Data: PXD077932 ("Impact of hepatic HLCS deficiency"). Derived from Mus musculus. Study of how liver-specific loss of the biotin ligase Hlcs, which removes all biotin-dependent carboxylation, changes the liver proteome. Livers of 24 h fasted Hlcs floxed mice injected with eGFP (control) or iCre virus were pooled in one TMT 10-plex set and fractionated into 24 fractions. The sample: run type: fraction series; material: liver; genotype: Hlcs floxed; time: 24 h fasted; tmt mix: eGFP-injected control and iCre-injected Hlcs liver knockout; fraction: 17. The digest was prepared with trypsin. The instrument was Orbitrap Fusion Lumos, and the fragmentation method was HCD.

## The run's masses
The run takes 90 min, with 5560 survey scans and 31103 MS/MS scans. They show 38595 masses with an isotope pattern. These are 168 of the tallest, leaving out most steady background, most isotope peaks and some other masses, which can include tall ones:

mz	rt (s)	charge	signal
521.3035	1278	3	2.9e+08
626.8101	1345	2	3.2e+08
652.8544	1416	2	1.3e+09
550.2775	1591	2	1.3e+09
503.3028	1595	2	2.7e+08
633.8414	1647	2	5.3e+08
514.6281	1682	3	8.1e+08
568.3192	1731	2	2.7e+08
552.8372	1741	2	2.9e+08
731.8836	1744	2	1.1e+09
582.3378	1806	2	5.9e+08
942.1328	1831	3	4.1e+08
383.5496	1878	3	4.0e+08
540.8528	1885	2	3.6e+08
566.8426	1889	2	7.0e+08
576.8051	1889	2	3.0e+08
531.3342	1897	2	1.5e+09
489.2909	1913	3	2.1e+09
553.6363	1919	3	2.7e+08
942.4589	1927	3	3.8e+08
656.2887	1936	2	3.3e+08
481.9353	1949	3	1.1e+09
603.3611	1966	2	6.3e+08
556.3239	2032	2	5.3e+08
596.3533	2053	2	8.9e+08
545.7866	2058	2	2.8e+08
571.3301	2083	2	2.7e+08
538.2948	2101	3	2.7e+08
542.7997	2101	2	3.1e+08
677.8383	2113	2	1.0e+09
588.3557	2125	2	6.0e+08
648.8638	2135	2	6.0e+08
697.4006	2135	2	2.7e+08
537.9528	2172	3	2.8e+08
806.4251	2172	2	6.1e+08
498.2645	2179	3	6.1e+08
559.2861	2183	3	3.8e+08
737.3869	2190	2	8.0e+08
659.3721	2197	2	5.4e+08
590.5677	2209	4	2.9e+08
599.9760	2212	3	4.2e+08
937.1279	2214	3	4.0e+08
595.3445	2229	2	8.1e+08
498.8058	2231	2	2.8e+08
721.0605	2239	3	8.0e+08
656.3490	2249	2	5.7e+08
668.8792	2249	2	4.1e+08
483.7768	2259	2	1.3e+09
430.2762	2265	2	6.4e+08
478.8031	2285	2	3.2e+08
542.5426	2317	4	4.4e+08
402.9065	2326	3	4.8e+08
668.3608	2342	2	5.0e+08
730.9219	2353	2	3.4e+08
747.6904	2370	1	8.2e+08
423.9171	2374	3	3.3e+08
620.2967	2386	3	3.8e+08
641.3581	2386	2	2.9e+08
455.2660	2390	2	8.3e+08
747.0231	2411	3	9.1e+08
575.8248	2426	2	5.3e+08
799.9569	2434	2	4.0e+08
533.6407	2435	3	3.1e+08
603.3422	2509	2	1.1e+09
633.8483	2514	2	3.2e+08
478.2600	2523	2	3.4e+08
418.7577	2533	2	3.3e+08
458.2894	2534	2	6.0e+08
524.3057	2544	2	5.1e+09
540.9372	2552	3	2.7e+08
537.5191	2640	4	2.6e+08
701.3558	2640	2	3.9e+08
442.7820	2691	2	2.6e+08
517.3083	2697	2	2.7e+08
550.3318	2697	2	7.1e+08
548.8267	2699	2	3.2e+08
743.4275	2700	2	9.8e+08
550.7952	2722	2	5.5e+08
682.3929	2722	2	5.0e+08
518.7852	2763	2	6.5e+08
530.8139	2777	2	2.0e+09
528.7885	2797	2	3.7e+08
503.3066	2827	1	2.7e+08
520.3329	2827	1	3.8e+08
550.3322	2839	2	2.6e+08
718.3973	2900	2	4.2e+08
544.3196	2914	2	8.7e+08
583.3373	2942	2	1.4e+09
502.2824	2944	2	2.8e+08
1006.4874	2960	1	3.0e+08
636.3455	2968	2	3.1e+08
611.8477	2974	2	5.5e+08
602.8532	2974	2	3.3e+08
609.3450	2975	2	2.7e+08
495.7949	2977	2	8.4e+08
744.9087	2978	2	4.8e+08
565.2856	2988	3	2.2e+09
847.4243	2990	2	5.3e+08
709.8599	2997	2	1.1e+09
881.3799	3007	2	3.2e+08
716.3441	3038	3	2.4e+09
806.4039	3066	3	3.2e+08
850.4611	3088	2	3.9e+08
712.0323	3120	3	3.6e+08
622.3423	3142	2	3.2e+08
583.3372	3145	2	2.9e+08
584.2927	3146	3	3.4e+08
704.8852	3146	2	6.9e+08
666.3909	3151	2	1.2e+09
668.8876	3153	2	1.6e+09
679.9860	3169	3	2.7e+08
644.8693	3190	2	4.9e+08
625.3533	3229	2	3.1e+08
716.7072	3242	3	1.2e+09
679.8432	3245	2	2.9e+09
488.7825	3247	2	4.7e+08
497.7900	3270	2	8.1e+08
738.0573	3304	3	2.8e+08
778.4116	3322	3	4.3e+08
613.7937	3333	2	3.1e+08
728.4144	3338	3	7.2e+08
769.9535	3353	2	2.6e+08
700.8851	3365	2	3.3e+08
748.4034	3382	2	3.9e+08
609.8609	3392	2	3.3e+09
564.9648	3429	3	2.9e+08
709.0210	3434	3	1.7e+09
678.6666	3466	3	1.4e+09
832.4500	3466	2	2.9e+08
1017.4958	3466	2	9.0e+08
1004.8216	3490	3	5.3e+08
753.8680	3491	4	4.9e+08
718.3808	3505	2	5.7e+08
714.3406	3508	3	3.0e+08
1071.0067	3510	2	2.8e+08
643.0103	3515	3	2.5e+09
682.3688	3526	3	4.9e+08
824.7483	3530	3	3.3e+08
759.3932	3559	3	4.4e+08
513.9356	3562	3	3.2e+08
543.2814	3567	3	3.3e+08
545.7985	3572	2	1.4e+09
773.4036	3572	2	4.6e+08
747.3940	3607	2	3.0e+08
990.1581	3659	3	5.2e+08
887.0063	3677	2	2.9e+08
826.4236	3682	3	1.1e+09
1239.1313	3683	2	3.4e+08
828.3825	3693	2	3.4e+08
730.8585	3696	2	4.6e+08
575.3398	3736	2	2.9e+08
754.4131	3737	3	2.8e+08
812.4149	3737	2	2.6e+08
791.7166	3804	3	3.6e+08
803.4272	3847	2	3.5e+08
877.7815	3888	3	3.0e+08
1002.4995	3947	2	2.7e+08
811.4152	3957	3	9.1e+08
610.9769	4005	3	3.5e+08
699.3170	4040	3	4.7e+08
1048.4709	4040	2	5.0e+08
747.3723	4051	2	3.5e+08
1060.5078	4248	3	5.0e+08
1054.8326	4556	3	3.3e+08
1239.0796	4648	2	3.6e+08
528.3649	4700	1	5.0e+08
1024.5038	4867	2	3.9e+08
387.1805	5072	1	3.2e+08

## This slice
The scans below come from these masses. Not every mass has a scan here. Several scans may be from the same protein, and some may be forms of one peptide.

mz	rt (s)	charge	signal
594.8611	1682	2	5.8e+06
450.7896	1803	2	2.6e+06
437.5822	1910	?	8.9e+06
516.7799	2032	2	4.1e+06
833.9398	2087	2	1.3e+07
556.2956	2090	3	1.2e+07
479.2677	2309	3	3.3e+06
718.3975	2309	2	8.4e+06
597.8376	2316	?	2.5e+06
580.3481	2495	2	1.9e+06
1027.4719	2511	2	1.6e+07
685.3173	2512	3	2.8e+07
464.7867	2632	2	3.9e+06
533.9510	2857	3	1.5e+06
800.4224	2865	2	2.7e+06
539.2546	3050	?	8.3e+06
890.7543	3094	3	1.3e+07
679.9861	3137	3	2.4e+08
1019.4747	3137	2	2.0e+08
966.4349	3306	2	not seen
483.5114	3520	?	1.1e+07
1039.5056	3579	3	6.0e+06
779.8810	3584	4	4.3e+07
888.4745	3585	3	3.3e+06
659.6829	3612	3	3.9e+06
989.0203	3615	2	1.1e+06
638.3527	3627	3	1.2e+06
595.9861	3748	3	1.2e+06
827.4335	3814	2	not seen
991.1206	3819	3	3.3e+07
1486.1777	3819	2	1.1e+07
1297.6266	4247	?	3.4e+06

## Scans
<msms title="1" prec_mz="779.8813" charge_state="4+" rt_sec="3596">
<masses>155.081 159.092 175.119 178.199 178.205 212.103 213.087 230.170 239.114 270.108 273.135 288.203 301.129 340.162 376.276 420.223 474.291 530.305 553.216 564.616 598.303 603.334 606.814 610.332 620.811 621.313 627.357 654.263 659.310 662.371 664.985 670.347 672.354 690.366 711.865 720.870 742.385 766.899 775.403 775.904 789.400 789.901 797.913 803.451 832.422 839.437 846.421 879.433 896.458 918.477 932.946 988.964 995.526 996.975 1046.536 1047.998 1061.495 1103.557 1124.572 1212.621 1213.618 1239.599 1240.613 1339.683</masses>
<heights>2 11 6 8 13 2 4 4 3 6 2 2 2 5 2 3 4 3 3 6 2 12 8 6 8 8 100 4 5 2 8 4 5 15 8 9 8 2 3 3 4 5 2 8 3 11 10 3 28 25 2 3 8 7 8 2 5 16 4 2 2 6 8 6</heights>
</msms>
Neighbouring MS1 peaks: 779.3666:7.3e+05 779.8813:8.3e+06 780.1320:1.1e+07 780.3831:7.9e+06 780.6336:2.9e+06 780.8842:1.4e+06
Potential peptides:
* [TMT6plex]-PFESIDQGHVTHNWDEVGPDPNQLR (99%)
Source protein: Homogentisate 1,2-dioxygenase (Hgd, O09173)
Explained peaks:
ion	m/z
y(5)	627.357
y(8)	896.458
b(6)	918.477
b(8)	1103.557
b(4)	690.366
b(3)	603.334
y(7)	839.437
imm W	159.092
b(13) 2+	846.421
b(11) 2+	720.870
b(7)	1046.536
y(9)	995.526
b(11)-H2O 2+	711.865
b(15) 3+	664.985
b(9)	1240.613
b(5)	803.451
y(6)	742.385
b(9) 2+ isotope	621.313
b(9) 2+	620.811
b(15) 2+	996.975
y(5)-NH3	610.332
int GPD	270.108
b(10)	1339.683
y(1)	175.119
b(13) 3+	564.616
y(11)	1239.599
b(12) 2+ isotope	789.901
b(4)-H2O	672.354
b(16) 2+	1061.495
int PNQ	340.162
b(2)	474.291
b(12) 2+	789.400
intact tag	230.170
int PD	213.087
b(10) 2+	670.347
y(10)	1124.572
y(8)-NH3	879.433
y(4)	530.305
int HNWD	553.216
int TH	239.114
y(7) 2+	420.223
a(9) isotope	1213.618
int PN	212.103
a(9)	1212.621
y(2)	288.203
int NW-CO	273.135
int NW	301.129
a(4)	662.371
int GP	155.081

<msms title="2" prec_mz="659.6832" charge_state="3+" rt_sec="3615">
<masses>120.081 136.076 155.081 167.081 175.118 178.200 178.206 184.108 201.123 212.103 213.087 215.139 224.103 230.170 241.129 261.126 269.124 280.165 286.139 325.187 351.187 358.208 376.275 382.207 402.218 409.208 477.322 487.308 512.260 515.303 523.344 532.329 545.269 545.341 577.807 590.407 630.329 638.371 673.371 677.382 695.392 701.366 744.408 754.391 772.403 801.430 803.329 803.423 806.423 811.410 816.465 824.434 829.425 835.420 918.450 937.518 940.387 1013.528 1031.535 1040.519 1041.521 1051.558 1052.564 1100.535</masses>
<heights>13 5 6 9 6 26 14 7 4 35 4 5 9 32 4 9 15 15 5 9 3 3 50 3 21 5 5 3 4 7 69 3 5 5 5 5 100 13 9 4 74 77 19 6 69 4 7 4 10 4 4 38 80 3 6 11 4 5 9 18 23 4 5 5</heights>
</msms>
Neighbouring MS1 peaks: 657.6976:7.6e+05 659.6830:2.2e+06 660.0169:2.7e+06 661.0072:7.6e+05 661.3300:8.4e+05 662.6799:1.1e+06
Potential peptides:
* [TMT6plex]-GDLDAAGPNLEGDFK[TMT6plex] (99%)
Source protein: AHNAK nucleoprotein (Ahnak, E9Q616)
Explained peaks:
ion	m/z
b(4)	630.329
b(7)	829.425
b(5)	701.366
y(4)	695.392
b(6)	772.403
y(2)	523.344
y(1)	376.275
y(5)	824.434
int PN	212.103
intact tag	230.170
b(9) isotope	1041.521
b(2)	402.218
a(6)	744.408
b(9)	1040.519
int GPN	269.124
y(3)	638.371
imm F	120.081
y(6)	937.518
y(5)-H2O	806.423
int PNL	325.187
a(5)	673.371
b(3)	515.303
int PN-CO	184.108
int GP	155.081
b(6)-H2O	754.391
y(7) isotope	1052.564
b(7)-H2O	811.410
y(7)	1051.558
a(7)	801.430
y(4)-H2O	677.382
a(3)	487.308
int GPNL	382.207

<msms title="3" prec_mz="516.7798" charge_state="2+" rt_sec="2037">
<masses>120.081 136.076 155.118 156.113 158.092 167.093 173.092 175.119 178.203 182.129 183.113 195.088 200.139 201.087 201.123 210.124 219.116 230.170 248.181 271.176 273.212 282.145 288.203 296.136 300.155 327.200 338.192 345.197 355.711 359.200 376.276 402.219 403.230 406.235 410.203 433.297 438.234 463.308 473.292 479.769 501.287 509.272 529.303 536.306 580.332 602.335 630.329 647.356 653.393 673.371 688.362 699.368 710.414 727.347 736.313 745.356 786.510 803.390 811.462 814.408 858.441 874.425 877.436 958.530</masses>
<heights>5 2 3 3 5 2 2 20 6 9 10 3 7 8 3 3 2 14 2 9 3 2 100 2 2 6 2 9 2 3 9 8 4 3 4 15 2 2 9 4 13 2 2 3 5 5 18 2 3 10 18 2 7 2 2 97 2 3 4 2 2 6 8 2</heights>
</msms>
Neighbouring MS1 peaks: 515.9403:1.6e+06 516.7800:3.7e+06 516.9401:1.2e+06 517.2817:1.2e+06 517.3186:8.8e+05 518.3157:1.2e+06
Potential peptides:
* [TMT6plex]-DGVEDLR (99%)
Source protein: Glutathione S-transferase P 1 (Gstp1, P19157) (or a close relative)
Explained peaks:
ion	m/z
y(2)	288.203
b(5)	745.356
y(1)	175.119
y(6)	688.362
b(4)	630.329
intact tag	230.170
b(3)	501.287
a(3)	473.292
b(1)	345.197
y(2)-NH3	271.176
b(2)	402.219
y(1)-NH3	158.092
a(4)	602.335
y(3)	403.230
b(5)-H2O	727.347
b(6)	858.441

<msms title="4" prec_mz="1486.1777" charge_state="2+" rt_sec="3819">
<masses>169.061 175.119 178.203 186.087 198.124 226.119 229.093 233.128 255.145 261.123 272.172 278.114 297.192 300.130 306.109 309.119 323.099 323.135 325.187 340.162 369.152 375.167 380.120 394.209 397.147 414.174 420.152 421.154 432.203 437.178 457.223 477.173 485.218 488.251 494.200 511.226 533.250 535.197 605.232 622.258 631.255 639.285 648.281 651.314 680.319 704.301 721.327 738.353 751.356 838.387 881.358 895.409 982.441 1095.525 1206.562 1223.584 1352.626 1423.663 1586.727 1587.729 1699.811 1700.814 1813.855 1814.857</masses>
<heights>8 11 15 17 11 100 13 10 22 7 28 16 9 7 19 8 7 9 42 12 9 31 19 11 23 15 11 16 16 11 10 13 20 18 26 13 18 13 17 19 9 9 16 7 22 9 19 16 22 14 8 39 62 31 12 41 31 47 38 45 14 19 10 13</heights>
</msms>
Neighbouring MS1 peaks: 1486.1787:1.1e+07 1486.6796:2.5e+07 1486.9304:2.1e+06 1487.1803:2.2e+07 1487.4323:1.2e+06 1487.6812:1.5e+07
Potential peptides:
* GQNNPQVC[Carbamidomethyl]PYNLYAEQLSGSAFTC[Carbamidomethyl]PR (99%)
Source protein: Homogentisate 1,2-dioxygenase (Hgd, O09173)
Explained peaks:
ion	m/z
int PQ	226.119
y(9)	982.441
y(13)	1423.663
y(14) isotope	1587.729
int PQV	325.187
y(11)	1223.584
y(8)	895.409
y(14)	1586.727
int PYN	375.167
y(12)	1352.626
y(10)	1095.525
y(2)	272.172
b(5)-NH3	494.200
b(4)-NH3	397.147
y(2)-NH3	255.145
y(6)	751.356
y(5)	680.319
int PQVC[Carbamidomethyl]	485.218
b(6)-NH3	622.258
b(7)-NH3	721.327
y(15) isotope	1700.814
int PYNL	488.251
y(4)	533.250
b(2)	186.087
int YN	278.114
int C[Carbamidomethyl]PY	421.154
y(3)	432.203
b(7)	738.353
b(4)	414.174
y(7)	838.387
y(15)	1699.811
y(16) isotope	1814.857
b(5)	511.226
int C[Carbamidomethyl]PYN	535.197
int NN	229.093
int NPQ	340.162
y(11)-NH3	1206.562
y(1)	175.119
int PQ-CO	198.124
int PY-CO	233.128
y(16)	1813.855
b(6)	639.285
b(2)-NH3	169.061
b(8)-NH3	881.358
int PY	261.123
b(3)	300.130
int PYNLY	651.314

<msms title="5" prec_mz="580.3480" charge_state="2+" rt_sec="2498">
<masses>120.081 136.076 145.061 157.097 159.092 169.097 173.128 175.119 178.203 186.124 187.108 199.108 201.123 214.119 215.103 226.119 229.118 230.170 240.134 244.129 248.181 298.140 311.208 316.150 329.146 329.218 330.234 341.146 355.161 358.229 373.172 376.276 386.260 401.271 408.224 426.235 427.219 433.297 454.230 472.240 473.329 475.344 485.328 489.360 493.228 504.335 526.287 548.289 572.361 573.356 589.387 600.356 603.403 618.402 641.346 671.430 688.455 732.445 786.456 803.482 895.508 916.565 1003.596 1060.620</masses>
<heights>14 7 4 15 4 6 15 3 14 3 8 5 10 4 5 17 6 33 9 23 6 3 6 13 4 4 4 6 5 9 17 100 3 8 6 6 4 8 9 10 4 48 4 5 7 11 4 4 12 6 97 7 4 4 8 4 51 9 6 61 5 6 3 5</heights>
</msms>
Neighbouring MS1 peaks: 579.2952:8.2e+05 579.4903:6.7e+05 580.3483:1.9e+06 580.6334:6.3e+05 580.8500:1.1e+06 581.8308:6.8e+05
Potential peptides:
* VGSLDVNVK[TMT6plex] (99%)
Source protein: AHNAK nucleoprotein (Ahnak, E9Q616)
Explained peaks:
ion	m/z
y(1)	376.276
y(3)	589.387
y(5)	803.482
y(4)	688.455
y(2)	475.344
intact tag	230.170
b(3)	244.129
b(3)-H2O	226.119
int GSLD	373.172
b(2)	157.097
int SL-CO	173.128
int SLD	316.150
y(3)-NH3	572.361
b(5)	472.240
int SL	201.123
b(5)-H2O	454.230
int DV-CO	187.108
int LD	229.118
y(5)-NH3	786.456
y(6)	916.565
y(8)	1060.620
int DV	215.103
int GS	145.061
int VN	214.119
y(4)-NH3	671.430
int DVN	329.146
int SLD-H2O	298.140
int VN-CO	186.124
y(7)	1003.596

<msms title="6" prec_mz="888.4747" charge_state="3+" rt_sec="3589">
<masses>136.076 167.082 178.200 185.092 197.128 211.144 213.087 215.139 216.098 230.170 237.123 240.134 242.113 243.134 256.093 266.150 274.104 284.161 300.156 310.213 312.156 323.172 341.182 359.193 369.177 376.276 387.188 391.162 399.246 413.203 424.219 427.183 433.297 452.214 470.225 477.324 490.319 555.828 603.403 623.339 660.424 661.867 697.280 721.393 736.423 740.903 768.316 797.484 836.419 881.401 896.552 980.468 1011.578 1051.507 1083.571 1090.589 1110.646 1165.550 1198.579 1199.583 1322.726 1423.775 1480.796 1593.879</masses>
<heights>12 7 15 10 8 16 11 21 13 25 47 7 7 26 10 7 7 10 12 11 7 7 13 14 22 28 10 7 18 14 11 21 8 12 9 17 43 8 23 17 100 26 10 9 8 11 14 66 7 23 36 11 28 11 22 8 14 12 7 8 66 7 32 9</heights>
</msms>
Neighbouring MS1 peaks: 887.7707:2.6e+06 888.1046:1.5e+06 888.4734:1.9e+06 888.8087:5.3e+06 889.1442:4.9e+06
Potential peptides:
* IEGSITGPSVEIGTPDVDVHGLGGK[TMT6plex] (99%)
Source protein: AHNAK nucleoprotein (Ahnak, E9Q616)
Explained peaks:
ion	m/z
y(5)	660.424
y(6)	797.484
y(11)	1322.726
y(3)	490.319
y(7)	896.552
y(13)	1480.796
y(1)	376.276
y(8)	1011.578
y(11) 2+	661.867
b(2)	243.134
intact tag	230.170
y(4)	603.403
b(4)-H2O	369.177
int PDVD	427.183
a(2)	215.139
y(6) 2+	399.246
y(9)	1110.646
int PSVE	413.203
a(4)	359.193
int GPSV	341.182
b(3)	300.156
y(13) 2+	740.903
int PD	213.087
b(4)	387.188
int EGS-H2O	256.093
int PS	185.092
int PSV	284.161
y(14)	1593.879
y(2)	433.297
y(9) 2+	555.828
y(12)	1423.775
int PS-H2O	167.082
int EGS	274.104
int PDV	312.156
int GPS	242.113
int PSV-H2O	266.150

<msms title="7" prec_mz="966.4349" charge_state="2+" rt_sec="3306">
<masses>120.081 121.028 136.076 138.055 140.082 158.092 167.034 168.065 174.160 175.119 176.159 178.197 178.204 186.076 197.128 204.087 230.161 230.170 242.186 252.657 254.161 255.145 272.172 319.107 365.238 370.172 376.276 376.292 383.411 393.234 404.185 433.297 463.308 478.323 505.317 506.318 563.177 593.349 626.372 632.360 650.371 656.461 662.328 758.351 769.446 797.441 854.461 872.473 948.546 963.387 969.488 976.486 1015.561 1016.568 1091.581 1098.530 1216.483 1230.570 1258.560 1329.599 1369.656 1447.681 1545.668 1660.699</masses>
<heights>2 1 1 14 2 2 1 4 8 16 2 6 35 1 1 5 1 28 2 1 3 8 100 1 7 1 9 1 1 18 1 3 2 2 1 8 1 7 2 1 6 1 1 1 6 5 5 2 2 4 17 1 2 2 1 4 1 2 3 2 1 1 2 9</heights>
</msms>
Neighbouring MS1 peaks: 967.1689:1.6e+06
Potential peptides:
* [TMT6plex]-YISGFGN[Deamidated]EC[Carbamidomethyl]ASEDPR (99%)
Source protein: Homogentisate 1,2-dioxygenase (Hgd, O09173)
Explained peaks:
ion	m/z
y(2)	272.172
intact tag	230.170
b(1)	393.234
b(7)	969.488
y(1)	175.119
b(13)	1660.699
y(2)-NH3	255.145
b(2)	506.318
a(1)	365.238
b(3)	593.349
b(4)	650.371
a(5)	769.446
b(5)	797.441
b(6)	854.461
y(8)	963.387
b(8)	1098.530
y(2)-H2O	254.161
b(9)	1258.560
y(1)-NH3	158.092
imm F	120.081
a(2)	478.323
b(12)	1545.668
a(9)	1230.570
b(10)	1329.599
b(4)-H2O	632.360
imm Y	136.076
int C[Carbamidomethyl]AS	319.107
y(3)-NH3	370.172

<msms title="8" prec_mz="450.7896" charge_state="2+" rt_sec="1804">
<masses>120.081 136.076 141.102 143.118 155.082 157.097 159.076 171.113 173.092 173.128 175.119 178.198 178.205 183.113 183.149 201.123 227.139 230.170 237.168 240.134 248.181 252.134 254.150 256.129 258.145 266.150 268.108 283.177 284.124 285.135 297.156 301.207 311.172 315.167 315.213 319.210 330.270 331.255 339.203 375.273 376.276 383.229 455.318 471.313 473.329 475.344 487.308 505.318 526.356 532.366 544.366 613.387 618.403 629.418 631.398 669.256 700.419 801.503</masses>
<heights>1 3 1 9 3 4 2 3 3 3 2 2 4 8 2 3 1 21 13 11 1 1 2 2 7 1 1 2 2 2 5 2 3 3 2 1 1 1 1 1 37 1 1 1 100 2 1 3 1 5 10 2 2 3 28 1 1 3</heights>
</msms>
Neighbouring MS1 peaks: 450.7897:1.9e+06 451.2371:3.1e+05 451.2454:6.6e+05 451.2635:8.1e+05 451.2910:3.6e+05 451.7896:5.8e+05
Potential peptides:
* VGISAPK[TMT6plex] (99%)
Source protein: AHNAK nucleoprotein (Ahnak, E9Q616)
Explained peaks:
ion	m/z
y(2)	473.329
y(1)	376.276
y(4)	631.398
intact tag	230.170
int GIS-H2O	240.134
y(3)	544.366
int GI-CO	143.118
int IS-H2O	183.113
int GIS	258.145
b(2)	157.097
int GI	171.113
y(6)	801.503
int IS	201.123
int IS-CO	173.128
int SA	159.076
y(4)-H2O	613.387
int SAP	256.129
b(4)-H2O	339.203
y(3)-H2O	526.356
y(2)-H2O	455.318

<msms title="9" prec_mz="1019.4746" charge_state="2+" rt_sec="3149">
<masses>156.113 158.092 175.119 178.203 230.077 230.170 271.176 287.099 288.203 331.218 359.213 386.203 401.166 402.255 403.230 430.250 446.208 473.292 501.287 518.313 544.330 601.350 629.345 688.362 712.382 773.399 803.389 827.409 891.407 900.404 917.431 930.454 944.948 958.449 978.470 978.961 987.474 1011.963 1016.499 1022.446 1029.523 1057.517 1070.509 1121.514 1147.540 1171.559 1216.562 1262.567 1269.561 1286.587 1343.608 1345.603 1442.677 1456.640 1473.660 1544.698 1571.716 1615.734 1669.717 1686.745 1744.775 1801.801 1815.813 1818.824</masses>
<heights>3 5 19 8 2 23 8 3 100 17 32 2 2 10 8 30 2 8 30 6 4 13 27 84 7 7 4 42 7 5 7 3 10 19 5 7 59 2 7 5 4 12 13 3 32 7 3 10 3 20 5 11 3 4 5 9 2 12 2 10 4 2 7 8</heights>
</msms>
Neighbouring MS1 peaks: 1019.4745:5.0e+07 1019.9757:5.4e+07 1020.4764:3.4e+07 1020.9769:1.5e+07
Relative to scan 3, this peptide measures about 1005.39 Da heavier. The peaks in common include scan 3's y(1), y(2), y(3) and y(6).
Potential peptides:
* [TMT6plex]-EAAQM[Oxidation]DMVNDGVEDLR (99%)
Source protein: Glutathione S-transferase P 1 (Gstp1, P19157)
Explained peaks:
ion	m/z
y(2)	288.203
y(6)	688.362
p-CH4SO 2+	987.474
b(6)-CH4SO	827.409
y(10)	1147.540
b(1)	359.213
b(3)	501.287
b(2)	430.250
b(4)	629.345
intact tag	230.170
b(10)-CH4SO	1286.587
b(7)-CH4SO	958.449
y(1)	175.119
a(1)	331.218
a(4)	601.350
y(15)-CH4SO	1615.734
b(8)-CH4SO	1057.517
y(12)-CH4SO	1345.603
y(11)	1262.567
a(2)	402.255
b(14)-CH4SO	1686.745
y(14)-CH4SO	1544.698
a(3)	473.292
y(2)-NH3	271.176
y(3)	403.230
y(9)	1016.499
b(6)	891.407
b(5)-CH4SO	712.382
y(8)	917.431
b(9)-CH4SO	1171.559
y(13)-CH4SO	1473.660
y(1)-NH3	158.092
b(7)	1022.446
b(11)-CH4SO	1343.608
y(8)-NH3	900.404
y(7)	803.389
int NDG	287.099
b(8)	1121.514
b(12)-CH4SO	1442.677
int DGVE	401.166
y(3)-NH3	386.203
int ND	230.077
b(13)-CH4SO	1571.716

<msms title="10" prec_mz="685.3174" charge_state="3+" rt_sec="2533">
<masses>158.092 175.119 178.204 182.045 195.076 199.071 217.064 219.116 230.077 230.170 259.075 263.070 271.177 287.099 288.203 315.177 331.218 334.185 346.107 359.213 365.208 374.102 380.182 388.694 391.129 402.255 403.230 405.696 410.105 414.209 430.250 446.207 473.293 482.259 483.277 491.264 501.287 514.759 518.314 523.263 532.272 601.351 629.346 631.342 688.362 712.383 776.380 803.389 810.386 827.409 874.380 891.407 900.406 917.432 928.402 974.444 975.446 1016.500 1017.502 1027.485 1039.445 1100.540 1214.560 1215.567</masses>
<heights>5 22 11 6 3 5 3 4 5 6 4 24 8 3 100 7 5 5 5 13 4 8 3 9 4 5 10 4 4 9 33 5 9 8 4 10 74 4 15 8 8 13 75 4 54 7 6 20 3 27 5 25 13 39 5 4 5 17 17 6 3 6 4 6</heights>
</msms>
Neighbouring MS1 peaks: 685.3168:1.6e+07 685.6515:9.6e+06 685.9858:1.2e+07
Against scan 9, the neutral mass is about 16.00 Da heavier. Shared peaks include that scan's b(6), y(1), y(2), y(3), y(6), y(7), y(8) and y(9).
Potential peptides:
* [TMT6plex]-EAAQM[Oxidation]DM[Oxidation]VNDGVEDLR (99%)
Source protein: Glutathione S-transferase P 1 (Gstp1, P19157)
Explained peaks:
ion	m/z
y(2)	288.203
b(4)	629.346
b(3)	501.287
y(6)	688.362
y(8)	917.432
b(2)	430.250
b(6)-CH4SO	827.409
b(6)	891.407
int M[Oxidation]D	263.070
y(1)	175.119
y(7)	803.389
y(9) isotope	1017.502
y(9)	1016.500
a(4)	601.351
y(8)-NH3	900.406
b(1)	359.213
y(3)	403.230
a(3)	473.293
y(4)	532.272
y(2)-NH3	271.177
b(5)-CH4SO	712.383
intact tag	230.170
b(5)	776.380
int ND	230.077
b(7)-CH4SO isotope	975.446
a(2)	402.255
y(1)-NH3	158.092
a(1)	331.218
b(6)-NH3	874.380
int M[Oxidation]DM[Oxidation]	410.105
b(7)-CH4SO	974.444
y(5)	631.342
y(11)-CH4SO	1214.560
b(3)-H2O	483.277
int QM[Oxidation]D	391.129
int NDG	287.099

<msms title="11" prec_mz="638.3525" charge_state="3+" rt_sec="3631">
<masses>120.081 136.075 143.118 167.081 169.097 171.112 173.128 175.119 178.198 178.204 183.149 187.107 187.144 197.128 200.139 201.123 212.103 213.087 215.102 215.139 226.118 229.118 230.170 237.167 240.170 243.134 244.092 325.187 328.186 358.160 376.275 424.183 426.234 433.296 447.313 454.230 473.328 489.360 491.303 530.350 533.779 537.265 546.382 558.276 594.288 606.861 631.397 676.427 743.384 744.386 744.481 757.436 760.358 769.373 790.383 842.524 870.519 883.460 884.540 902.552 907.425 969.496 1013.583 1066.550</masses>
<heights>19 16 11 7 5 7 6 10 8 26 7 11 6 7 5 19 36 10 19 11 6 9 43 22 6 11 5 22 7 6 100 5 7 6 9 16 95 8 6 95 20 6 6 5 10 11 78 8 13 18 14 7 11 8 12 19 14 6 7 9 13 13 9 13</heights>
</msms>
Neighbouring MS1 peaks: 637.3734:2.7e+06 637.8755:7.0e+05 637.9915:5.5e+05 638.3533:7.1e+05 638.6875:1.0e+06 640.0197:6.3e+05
Potential peptides:
* VDIETPNLEGTLTGPK[TMT6plex] (99%)
Source protein: AHNAK nucleoprotein (Ahnak, E9Q616)
Explained peaks:
ion	m/z
y(1)	376.275
y(3)	530.350
y(2)	473.328
y(4)	631.397
intact tag	230.170
int PN	212.103
int PNL	325.187
y(2) 2+	237.167
b(2)	215.102
int DI-CO	201.123
int PNLE	454.230
y(5)	744.481
int TL	215.139
a(2)	187.107
int IE	243.134
y(7)	902.552
y(8)-H2O	1013.583
int DI	229.118
b(7)	769.373
int TPNL	426.234
y(7)-H2O	884.540
b(3)	328.186
int TL-H2O	197.128
int DIE	358.160
int TL-CO	187.144
b(5)	558.276

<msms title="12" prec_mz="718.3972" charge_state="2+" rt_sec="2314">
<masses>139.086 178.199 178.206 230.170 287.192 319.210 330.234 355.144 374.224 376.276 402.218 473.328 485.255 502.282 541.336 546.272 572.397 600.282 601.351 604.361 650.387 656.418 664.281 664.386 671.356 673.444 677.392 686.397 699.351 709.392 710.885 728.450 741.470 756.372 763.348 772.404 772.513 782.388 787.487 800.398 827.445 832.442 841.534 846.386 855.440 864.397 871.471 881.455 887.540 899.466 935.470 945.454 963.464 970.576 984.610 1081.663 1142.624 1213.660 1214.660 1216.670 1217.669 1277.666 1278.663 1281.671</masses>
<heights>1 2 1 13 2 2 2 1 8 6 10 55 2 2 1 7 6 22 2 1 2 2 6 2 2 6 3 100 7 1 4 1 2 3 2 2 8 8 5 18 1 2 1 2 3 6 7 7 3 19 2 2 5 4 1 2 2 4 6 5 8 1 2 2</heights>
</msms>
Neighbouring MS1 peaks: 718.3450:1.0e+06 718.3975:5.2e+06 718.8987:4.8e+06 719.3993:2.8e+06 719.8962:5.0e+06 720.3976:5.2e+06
Potential peptides:
* [TMT6plex]-GDM[Oxidation]DVTVPK[TMT6plex] (99%)
Source protein: AHNAK nucleoprotein (Ahnak, E9Q616)
Explained peaks:
ion	m/z
p-CH4SO 2+	686.397
y(2)	473.328
b(4)-CH4SO	600.282
b(7)-CH4SO	899.466
b(6)-CH4SO	800.398
intact tag	230.170
b(2)	402.218
y(5)	772.513
a(2)	374.224
b(5)-CH4SO	699.351
y(3)	572.397
y(4)	673.444
b(4)	664.281
y(1)	376.276
b(6)	864.397
b(7)	963.464
y(7)-CH4SO	970.576
y(6)	887.540
b(7)-H2O	945.454
b(6)-H2O	846.386
a(7)	935.470
b(5)	763.348
y(4)-NH3	656.418
b(1)	287.192
b(3)-CH4SO	485.255
p-H2O 2+	709.392

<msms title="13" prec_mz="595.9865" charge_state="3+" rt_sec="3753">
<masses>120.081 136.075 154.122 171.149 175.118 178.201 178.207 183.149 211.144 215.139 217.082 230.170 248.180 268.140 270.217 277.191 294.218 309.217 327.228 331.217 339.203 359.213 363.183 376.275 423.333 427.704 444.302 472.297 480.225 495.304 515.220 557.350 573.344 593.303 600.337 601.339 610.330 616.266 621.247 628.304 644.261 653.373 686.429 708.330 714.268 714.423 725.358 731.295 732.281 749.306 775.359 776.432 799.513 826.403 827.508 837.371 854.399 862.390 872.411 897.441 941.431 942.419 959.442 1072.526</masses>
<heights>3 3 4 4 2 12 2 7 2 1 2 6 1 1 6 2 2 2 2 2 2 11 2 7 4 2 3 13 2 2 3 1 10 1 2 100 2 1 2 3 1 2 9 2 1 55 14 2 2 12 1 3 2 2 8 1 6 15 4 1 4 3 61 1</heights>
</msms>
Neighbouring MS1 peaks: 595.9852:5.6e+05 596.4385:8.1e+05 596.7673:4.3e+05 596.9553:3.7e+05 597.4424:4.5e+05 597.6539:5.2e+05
Potential peptides:
* [TMT6plex]-EIEIIPLQRDDES (99%)
Source protein: Inositol monophosphatase 1 (Impa1, O55023)
Explained peaks:
ion	m/z
b(3)	601.339
y(8)	959.442
b(4)	714.423
y(7)	862.390
int PLQRDD	725.358
b(2)	472.297
y(6)	749.306
b(1)	359.213
a(3)	573.344
a(4)	686.429
b(5)	827.508
int IP-CO	183.149
intact tag	230.170
y(8)-H2O	941.431
int QRDD	515.220
y(8)-NH3	942.419
a(2)	444.302
b(11) 2+	776.432
a(1)	331.217
int PLQRD	610.330
y(5)	621.247
y(8) 2+	480.225
int IP	211.144
y(6)-NH3	732.281
int PLQ	339.203
y(6)-H2O	731.295
y(2)-H2O	217.082
a(5)	799.513
int PLQR	495.304
y(9)	1072.526
y(10) 2+	593.303

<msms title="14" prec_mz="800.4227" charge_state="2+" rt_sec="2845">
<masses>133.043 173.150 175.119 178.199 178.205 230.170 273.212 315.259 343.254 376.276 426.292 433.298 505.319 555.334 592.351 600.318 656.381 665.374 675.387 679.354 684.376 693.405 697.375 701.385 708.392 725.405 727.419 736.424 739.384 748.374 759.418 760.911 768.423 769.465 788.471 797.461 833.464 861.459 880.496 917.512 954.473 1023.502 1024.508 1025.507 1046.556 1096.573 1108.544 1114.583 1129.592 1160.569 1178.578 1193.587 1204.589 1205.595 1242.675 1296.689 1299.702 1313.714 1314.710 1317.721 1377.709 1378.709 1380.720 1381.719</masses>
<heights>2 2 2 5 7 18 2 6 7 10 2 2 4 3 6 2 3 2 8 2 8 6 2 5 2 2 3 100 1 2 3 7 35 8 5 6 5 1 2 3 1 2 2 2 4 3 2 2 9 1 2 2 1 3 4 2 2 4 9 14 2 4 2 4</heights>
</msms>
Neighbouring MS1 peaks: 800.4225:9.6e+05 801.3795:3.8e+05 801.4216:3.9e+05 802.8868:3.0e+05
Potential peptides:
* [TMT6plex]-LM[Oxidation]EEIM[Oxidation]SEK[TMT6plex] (90%)
Source protein: Probable ATP-dependent RNA helicase DDX5 (Ddx5, Q61656)
Explained peaks:
ion	m/z
p-CH4SO 2+	768.423
intact tag	230.170
y(1)	376.276
b(4)-CH4SO	684.376
y(4)-CH4SO	675.387
b(1)	343.254
a(1)	315.259
b(5)-CH4SO	797.461
y(3)	592.351
a(5)	833.464
y(5)-CH4SO	788.471
y(7)-CH4SO	1046.556
y(2)	505.319
b(3)-CH4SO	555.334
y(6)-CH4SO	917.512
b(4)	748.374
b(2)-CH4SO	426.292
y(8)-CH4SO	1193.587
y(4)	739.384
b(5)	861.459
b(8)-CH4SO	1160.569

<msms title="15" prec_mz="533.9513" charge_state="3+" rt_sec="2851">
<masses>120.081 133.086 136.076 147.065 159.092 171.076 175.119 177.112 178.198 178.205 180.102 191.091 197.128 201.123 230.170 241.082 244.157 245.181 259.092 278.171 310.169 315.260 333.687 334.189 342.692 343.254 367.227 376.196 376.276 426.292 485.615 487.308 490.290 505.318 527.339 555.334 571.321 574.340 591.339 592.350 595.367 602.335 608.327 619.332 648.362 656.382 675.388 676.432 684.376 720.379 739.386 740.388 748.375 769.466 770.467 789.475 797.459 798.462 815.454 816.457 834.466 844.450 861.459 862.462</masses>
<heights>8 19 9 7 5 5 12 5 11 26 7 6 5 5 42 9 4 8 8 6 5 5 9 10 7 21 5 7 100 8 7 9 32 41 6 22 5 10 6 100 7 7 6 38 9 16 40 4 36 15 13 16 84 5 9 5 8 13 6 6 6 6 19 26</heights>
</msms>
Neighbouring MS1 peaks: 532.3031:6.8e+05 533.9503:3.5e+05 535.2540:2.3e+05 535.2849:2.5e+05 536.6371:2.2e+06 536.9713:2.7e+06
The same neutral mass as scan 14, at another charge and at about the same time. Recurring here: that scan's b(1), b(4), b(5), y(1), y(2), y(3) and y(4).
Potential peptides:
* [TMT6plex]-LM[Oxidation]EEIM[Oxidation]SEK[TMT6plex] (99%)
Source protein: Probable ATP-dependent RNA helicase DDX5 (Ddx5, Q61656)
Explained peaks:
ion	m/z
y(1)	376.276
y(3)	592.350
b(4)	748.375
intact tag	230.170
y(2)	505.318
y(4)-CH4SO	675.388
b(3)	619.332
b(4)-CH4SO	684.376
b(2)	490.290
b(3)-CH4SO	555.334
b(1)	343.254
b(5)	861.459
a(4)	720.379
y(4)	739.386
y(3)-H2O	574.340
int EE-H2O	241.082
y(2)-H2O	487.308
b(5)-CH4SO	797.459
int EE	259.092
b(2)-CH4SO	426.292
a(3)	591.339
y(5)-H2O	834.466
a(1)	315.260
y(2)-H2O 2+	244.157

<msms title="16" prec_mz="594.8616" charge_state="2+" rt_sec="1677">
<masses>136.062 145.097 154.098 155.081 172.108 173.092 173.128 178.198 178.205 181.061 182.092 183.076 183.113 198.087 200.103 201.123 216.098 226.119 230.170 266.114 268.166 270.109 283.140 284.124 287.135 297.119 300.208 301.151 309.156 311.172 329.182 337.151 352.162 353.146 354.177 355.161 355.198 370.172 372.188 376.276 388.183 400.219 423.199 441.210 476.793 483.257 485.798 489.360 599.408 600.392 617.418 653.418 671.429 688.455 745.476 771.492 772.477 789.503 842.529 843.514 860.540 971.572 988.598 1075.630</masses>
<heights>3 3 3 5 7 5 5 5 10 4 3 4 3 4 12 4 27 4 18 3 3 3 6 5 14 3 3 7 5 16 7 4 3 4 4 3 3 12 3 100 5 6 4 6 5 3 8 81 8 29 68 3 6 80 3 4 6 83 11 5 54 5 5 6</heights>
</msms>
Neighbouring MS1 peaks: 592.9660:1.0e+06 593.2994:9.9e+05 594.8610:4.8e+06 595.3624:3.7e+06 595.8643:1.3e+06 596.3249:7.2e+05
Potential peptides:
* ISQATAQIK[TMT6plex] (99%)
Source protein: Syntaxin-12 (Stx12, Q9ER00)
Explained peaks:
ion	m/z
y(1)	376.276
y(5)	789.503
y(2)	489.360
y(4)	688.455
y(3)	617.418
y(6)	860.540
y(3)-NH3	600.392
int SQ	216.098
intact tag	230.170
b(3)-H2O	311.172
int SQA	287.135
int QA	200.103
y(6)-H2O	842.529
y(3)-H2O	599.408
y(7)-H2O 2+	485.798
b(3)	329.182
int QAT	301.151
int QA-CO	172.108
b(4)	400.219
int QAT-H2O	283.140
y(5)-NH3	772.477
y(8)	1075.630
y(4)-NH3	671.429
y(7)-NH3	971.572
int AT	173.092
int AT-H2O	155.081
int SQAT	388.183
y(6)-NH3	843.514
y(7)	988.598
a(2)	173.128
y(5)-H2O	771.492
b(2)	201.123
int SQ-H2O	198.087
b(2)-H2O	183.113
b(5)-H2O	483.257
int QATA	372.188
int AT-CO	145.097

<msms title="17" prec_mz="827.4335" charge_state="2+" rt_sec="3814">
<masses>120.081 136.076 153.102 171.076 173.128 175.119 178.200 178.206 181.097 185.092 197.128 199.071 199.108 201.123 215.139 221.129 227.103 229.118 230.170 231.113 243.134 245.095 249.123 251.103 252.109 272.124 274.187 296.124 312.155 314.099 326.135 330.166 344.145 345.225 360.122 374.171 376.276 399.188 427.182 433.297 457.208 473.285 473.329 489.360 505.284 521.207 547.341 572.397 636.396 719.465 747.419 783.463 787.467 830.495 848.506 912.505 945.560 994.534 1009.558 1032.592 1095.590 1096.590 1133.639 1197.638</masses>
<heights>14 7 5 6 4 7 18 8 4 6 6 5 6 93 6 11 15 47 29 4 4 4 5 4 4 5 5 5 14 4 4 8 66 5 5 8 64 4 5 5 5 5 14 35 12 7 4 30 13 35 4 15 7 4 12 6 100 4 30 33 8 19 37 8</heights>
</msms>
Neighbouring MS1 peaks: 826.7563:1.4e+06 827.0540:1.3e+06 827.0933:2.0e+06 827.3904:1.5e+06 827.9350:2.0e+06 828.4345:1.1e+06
Potential peptides:
* DIDITSPEFM[Oxidation]IK[TMT6plex] (99%)
Source protein: AHNAK nucleoprotein (Ahnak, E9Q616)
Explained peaks:
ion	m/z
y(6)-CH4SO	945.560
a(2)	201.123
b(3)	344.145
y(1)	376.276
b(2)	229.118
y(8)-CH4SO	1133.639
y(2)	489.360
y(4)-CH4SO	719.465
y(7)-CH4SO	1032.592
y(6)	1009.558
y(3)-CH4SO	572.397
intact tag	230.170
y(7)	1096.590
y(4)	783.463
int PE	227.103
int DIT-H2O	312.155
imm F	120.081
y(3)	636.396
y(6) 2+	505.284
y(5)-CH4SO	848.506
y(8)	1197.638
int DIT	330.166
int PEF	374.171
int PEFM[Oxidation]	521.207
int PE-CO	199.108
int IT-H2O	197.128
int SP	185.092
y(5)	912.505
int IT	215.139
y(6)-CH4SO 2+	473.285
b(3)-H2O	326.135

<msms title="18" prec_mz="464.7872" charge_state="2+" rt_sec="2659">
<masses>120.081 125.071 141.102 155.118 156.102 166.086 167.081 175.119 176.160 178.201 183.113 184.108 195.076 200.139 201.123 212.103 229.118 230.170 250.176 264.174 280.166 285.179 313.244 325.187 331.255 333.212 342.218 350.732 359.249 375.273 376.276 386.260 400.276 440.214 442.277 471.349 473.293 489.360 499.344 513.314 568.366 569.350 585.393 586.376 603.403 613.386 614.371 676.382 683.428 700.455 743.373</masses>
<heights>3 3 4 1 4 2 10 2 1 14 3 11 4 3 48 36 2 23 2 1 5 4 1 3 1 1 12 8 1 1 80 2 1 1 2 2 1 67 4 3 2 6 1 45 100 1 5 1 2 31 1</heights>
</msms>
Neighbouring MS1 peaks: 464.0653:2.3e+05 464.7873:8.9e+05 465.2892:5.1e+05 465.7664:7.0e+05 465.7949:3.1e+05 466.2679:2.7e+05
Potential peptides:
* GPGIDIK[TMT6plex] (90%)
Source protein: AHNAK nucleoprotein (Ahnak, E9Q616)
Explained peaks:
ion	m/z
y(1)	376.276
y(2)	489.360
int ID-CO	201.123
y(3)-H2O	586.376
b(3)	212.103
intact tag	230.170
a(3)	184.108
b(4)	325.187
int ID	229.118
y(2)-H2O	471.349
y(1)-NH3	359.249
b(5)	440.214

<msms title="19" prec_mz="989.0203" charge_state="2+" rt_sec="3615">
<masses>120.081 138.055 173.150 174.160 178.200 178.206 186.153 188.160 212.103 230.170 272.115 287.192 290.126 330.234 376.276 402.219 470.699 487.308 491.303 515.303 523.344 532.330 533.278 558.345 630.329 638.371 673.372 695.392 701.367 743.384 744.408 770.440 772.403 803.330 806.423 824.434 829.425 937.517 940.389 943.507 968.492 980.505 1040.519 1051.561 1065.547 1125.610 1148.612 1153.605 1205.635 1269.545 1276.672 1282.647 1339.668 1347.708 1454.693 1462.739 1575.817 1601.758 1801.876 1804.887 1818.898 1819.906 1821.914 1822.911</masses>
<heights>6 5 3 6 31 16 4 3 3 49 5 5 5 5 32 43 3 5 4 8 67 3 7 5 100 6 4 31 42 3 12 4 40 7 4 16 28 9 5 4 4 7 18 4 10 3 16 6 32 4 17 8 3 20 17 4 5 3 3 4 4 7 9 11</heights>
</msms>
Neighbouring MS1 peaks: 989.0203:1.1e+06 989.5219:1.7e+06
The same neutral mass as scan 2, at another charge and at about the same time. Recurring here: scan 2's b(9), y(1), y(2), y(3), y(4), y(5), y(6) and y(7).
Potential peptides:
* [TMT6plex]-GDLDAAGPNLEGDFK[TMT6plex] (99%)
Source protein: AHNAK nucleoprotein (Ahnak, E9Q616)
Explained peaks:
ion	m/z
b(4)	630.329
y(2)	523.344
intact tag	230.170
b(2)	402.219
b(5)	701.367
b(6)	772.403
y(9)	1205.635
y(1)	376.276
y(4)	695.392
b(7)	829.425
y(11)	1347.708
b(9)	1040.519
b(13)	1454.693
y(10)	1276.672
y(8)	1148.612
y(5)	824.434
a(6)	744.408
y(6)	937.517
b(3)	515.303
b(11)	1282.647
p-NH3 2+	980.505
b(10)	1153.605
y(3)	638.371
imm F	120.081
b(1)	287.192
a(3)	487.308
y(13)	1575.817
a(5)	673.372
y(5)-H2O	806.423
y(12)	1462.739
y(7)	1051.561
int PN	212.103
a(10)	1125.610
b(14)	1601.758
b(12)	1339.668

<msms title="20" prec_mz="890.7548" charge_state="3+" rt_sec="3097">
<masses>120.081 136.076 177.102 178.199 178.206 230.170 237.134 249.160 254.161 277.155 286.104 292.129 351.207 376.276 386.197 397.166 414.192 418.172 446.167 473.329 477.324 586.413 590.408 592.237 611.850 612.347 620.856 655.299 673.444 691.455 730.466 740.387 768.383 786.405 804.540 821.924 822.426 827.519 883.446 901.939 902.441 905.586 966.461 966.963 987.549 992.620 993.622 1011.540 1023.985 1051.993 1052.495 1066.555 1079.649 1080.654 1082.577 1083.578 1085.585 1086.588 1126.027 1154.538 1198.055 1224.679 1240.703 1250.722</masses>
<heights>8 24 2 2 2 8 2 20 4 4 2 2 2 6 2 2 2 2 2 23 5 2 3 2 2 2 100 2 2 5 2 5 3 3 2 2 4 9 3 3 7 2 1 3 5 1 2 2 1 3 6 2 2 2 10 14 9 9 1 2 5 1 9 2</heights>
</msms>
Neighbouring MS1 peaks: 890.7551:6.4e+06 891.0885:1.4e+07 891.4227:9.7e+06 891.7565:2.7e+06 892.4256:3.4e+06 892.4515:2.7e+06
Potential peptides:
* YISGFGNEC[Carbamidomethyl]ASEDPRC[Carbamidomethyl]PGSLPK[TMT6plex] (99%)
Source protein: Homogentisate 1,2-dioxygenase (Hgd, O09173)
Explained peaks:
ion	m/z
y(9) 2+	620.856
imm Y	136.076
y(2)	473.329
a(2)	249.160
y(6)	827.519
y(9)	1240.703
imm F	120.081
intact tag	230.170
y(17) 2+ isotope	1052.495
y(1)	376.276
y(7)	987.549
int PR	254.161
b(2)	277.155
y(12) 2+	786.405
y(17) 2+	1051.993
y(14) 2+	901.939
y(15) 2+ isotope	966.963
int SGF	292.129
int PRC[Carbamidomethyl]	414.192
y(9)-NH3 2+	612.347
y(4)	673.444
y(13) 2+	821.924
y(3)	586.413
y(5)	730.466
y(9)-H2O 2+	611.850
int PRC[Carbamidomethyl]PGS	655.299
y(15) 2+	966.461

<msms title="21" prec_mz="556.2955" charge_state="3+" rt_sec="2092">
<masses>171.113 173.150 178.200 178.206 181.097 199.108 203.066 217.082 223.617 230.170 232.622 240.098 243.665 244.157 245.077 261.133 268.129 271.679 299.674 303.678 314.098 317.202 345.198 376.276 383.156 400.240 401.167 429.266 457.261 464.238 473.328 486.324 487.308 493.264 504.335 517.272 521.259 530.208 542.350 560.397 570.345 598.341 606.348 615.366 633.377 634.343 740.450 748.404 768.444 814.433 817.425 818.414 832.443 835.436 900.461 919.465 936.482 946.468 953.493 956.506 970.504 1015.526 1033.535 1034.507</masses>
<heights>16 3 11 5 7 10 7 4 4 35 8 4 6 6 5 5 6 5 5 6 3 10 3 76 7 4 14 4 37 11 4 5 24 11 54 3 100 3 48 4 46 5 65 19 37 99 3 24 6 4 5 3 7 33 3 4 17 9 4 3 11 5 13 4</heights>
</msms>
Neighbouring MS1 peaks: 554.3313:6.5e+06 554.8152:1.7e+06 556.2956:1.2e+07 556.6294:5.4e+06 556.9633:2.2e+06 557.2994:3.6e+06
Potential peptides:
* [TMT6plex]-SM[Oxidation]GLPTSDEQK[TMT6plex] (99%)
Source protein: Nuclear migration protein nudC (Nudc, O35685)
Explained peaks:
ion	m/z
b(3)	521.259
b(4)	634.343
y(1)	376.276
a(4)	606.348
y(2)	504.335
b(4)-CH4SO	570.345
y(3)	633.377
b(3)-CH4SO	457.261
intact tag	230.170
y(5)	835.436
y(2)-NH3	487.308
y(4)	748.404
y(3)-H2O	615.366
y(6)	936.482
int GL	171.113
int PTSD	401.167
y(7)	1033.535
b(2)	464.238
a(3)	493.264
b(8)-CH4SO	970.504
int PT	199.108
b(1)	317.202
b(6)	832.443
int SD	203.066
int PT-H2O	181.097
y(2)-NH3 2+	244.157
b(6)-CH4SO	768.444
y(5)-H2O	817.425
int DE	245.077
y(7)-H2O	1015.526
y(2)-H2O	486.324
int DE-CO	217.082
b(8)	1034.507
b(6)-H2O	814.433
b(2)-CH4SO	400.240
y(7) 2+	517.272
y(5)-NH3	818.414
int PTSDE	530.208

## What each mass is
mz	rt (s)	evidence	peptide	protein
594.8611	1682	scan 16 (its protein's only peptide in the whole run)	ISQATAQIK[TMT6plex]	Stx12 (rests on one peptide)
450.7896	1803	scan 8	VGISAPK[TMT6plex]	Ahnak
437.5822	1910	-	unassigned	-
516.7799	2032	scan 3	[TMT6plex]-DGVEDLR	Gstp1 (or a close relative)
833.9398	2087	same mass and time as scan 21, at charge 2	[TMT6plex]-SM[Oxidation]GLPTSDEQK[TMT6plex]	Nudc
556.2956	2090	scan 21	[TMT6plex]-SM[Oxidation]GLPTSDEQK[TMT6plex]	Nudc
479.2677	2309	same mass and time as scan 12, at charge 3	[TMT6plex]-GDM[Oxidation]DVTVPK[TMT6plex]	Ahnak
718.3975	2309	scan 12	[TMT6plex]-GDM[Oxidation]DVTVPK[TMT6plex]	Ahnak
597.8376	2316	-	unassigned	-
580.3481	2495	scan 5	VGSLDVNVK[TMT6plex]	Ahnak
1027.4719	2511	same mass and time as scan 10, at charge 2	[TMT6plex]-EAAQM[Oxidation]DM[Oxidation]VNDGVEDLR	Gstp1
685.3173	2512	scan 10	[TMT6plex]-EAAQM[Oxidation]DM[Oxidation]VNDGVEDLR	Gstp1
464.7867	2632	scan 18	GPGIDIK[TMT6plex]	Ahnak
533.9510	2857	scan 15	[TMT6plex]-LM[Oxidation]EEIM[Oxidation]SEK[TMT6plex]	Ddx5
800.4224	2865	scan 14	[TMT6plex]-LM[Oxidation]EEIM[Oxidation]SEK[TMT6plex]	Ddx5
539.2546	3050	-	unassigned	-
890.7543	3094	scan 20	YISGFGNEC[Carbamidomethyl]ASEDPRC[Carbamidomethyl]PGSLPK[TMT6plex]	Hgd
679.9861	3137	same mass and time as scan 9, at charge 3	[TMT6plex]-EAAQM[Oxidation]DMVNDGVEDLR	Gstp1
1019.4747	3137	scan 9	[TMT6plex]-EAAQM[Oxidation]DMVNDGVEDLR	Gstp1
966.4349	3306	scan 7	[TMT6plex]-YISGFGN[Deamidated]EC[Carbamidomethyl]ASEDPR	Hgd
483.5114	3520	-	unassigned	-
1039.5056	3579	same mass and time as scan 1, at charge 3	[TMT6plex]-PFESIDQGHVTHNWDEVGPDPNQLR	Hgd
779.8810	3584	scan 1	[TMT6plex]-PFESIDQGHVTHNWDEVGPDPNQLR	Hgd
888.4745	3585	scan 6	IEGSITGPSVEIGTPDVDVHGLGGK[TMT6plex]	Ahnak
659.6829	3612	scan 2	[TMT6plex]-GDLDAAGPNLEGDFK[TMT6plex]	Ahnak
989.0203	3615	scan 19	[TMT6plex]-GDLDAAGPNLEGDFK[TMT6plex]	Ahnak
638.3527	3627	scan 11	VDIETPNLEGTLTGPK[TMT6plex]	Ahnak
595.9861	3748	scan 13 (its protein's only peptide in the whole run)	[TMT6plex]-EIEIIPLQRDDES	Impa1 (rests on one peptide)
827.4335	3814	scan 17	DIDITSPEFM[Oxidation]IK[TMT6plex]	Ahnak
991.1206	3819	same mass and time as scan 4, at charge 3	GQNNPQVC[Carbamidomethyl]PYNLYAEQLSGSAFTC[Carbamidomethyl]PR	Hgd
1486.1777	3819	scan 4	GQNNPQVC[Carbamidomethyl]PYNLYAEQLSGSAFTC[Carbamidomethyl]PR	Hgd
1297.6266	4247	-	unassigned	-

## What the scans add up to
- Scans 1, 4, 7 and 20: 4 peptides of Homogentisate 1,2-dioxygenase (Hgd, O09173). These scans cover residues 6-53 and 72-96 of its 445 residues.
- Scans 2, 5, 6, 8, 11, 12, 17, 18 and 19: 8 peptides of AHNAK nucleoprotein (Ahnak, E9Q616). These scans cover residues 173-184, 255-263, 410-434, 547-562, 1210-1218, 3159-3173, 4194-4200 and 4708-4714 of its 5656 residues.
- Scans 3, 9 and 10: 2 peptides of Glutathione S-transferase P 1 (Gstp1, P19157). These scans cover residues 86-101 of its 210 residues. 1 of the peptides could also come from a close relative.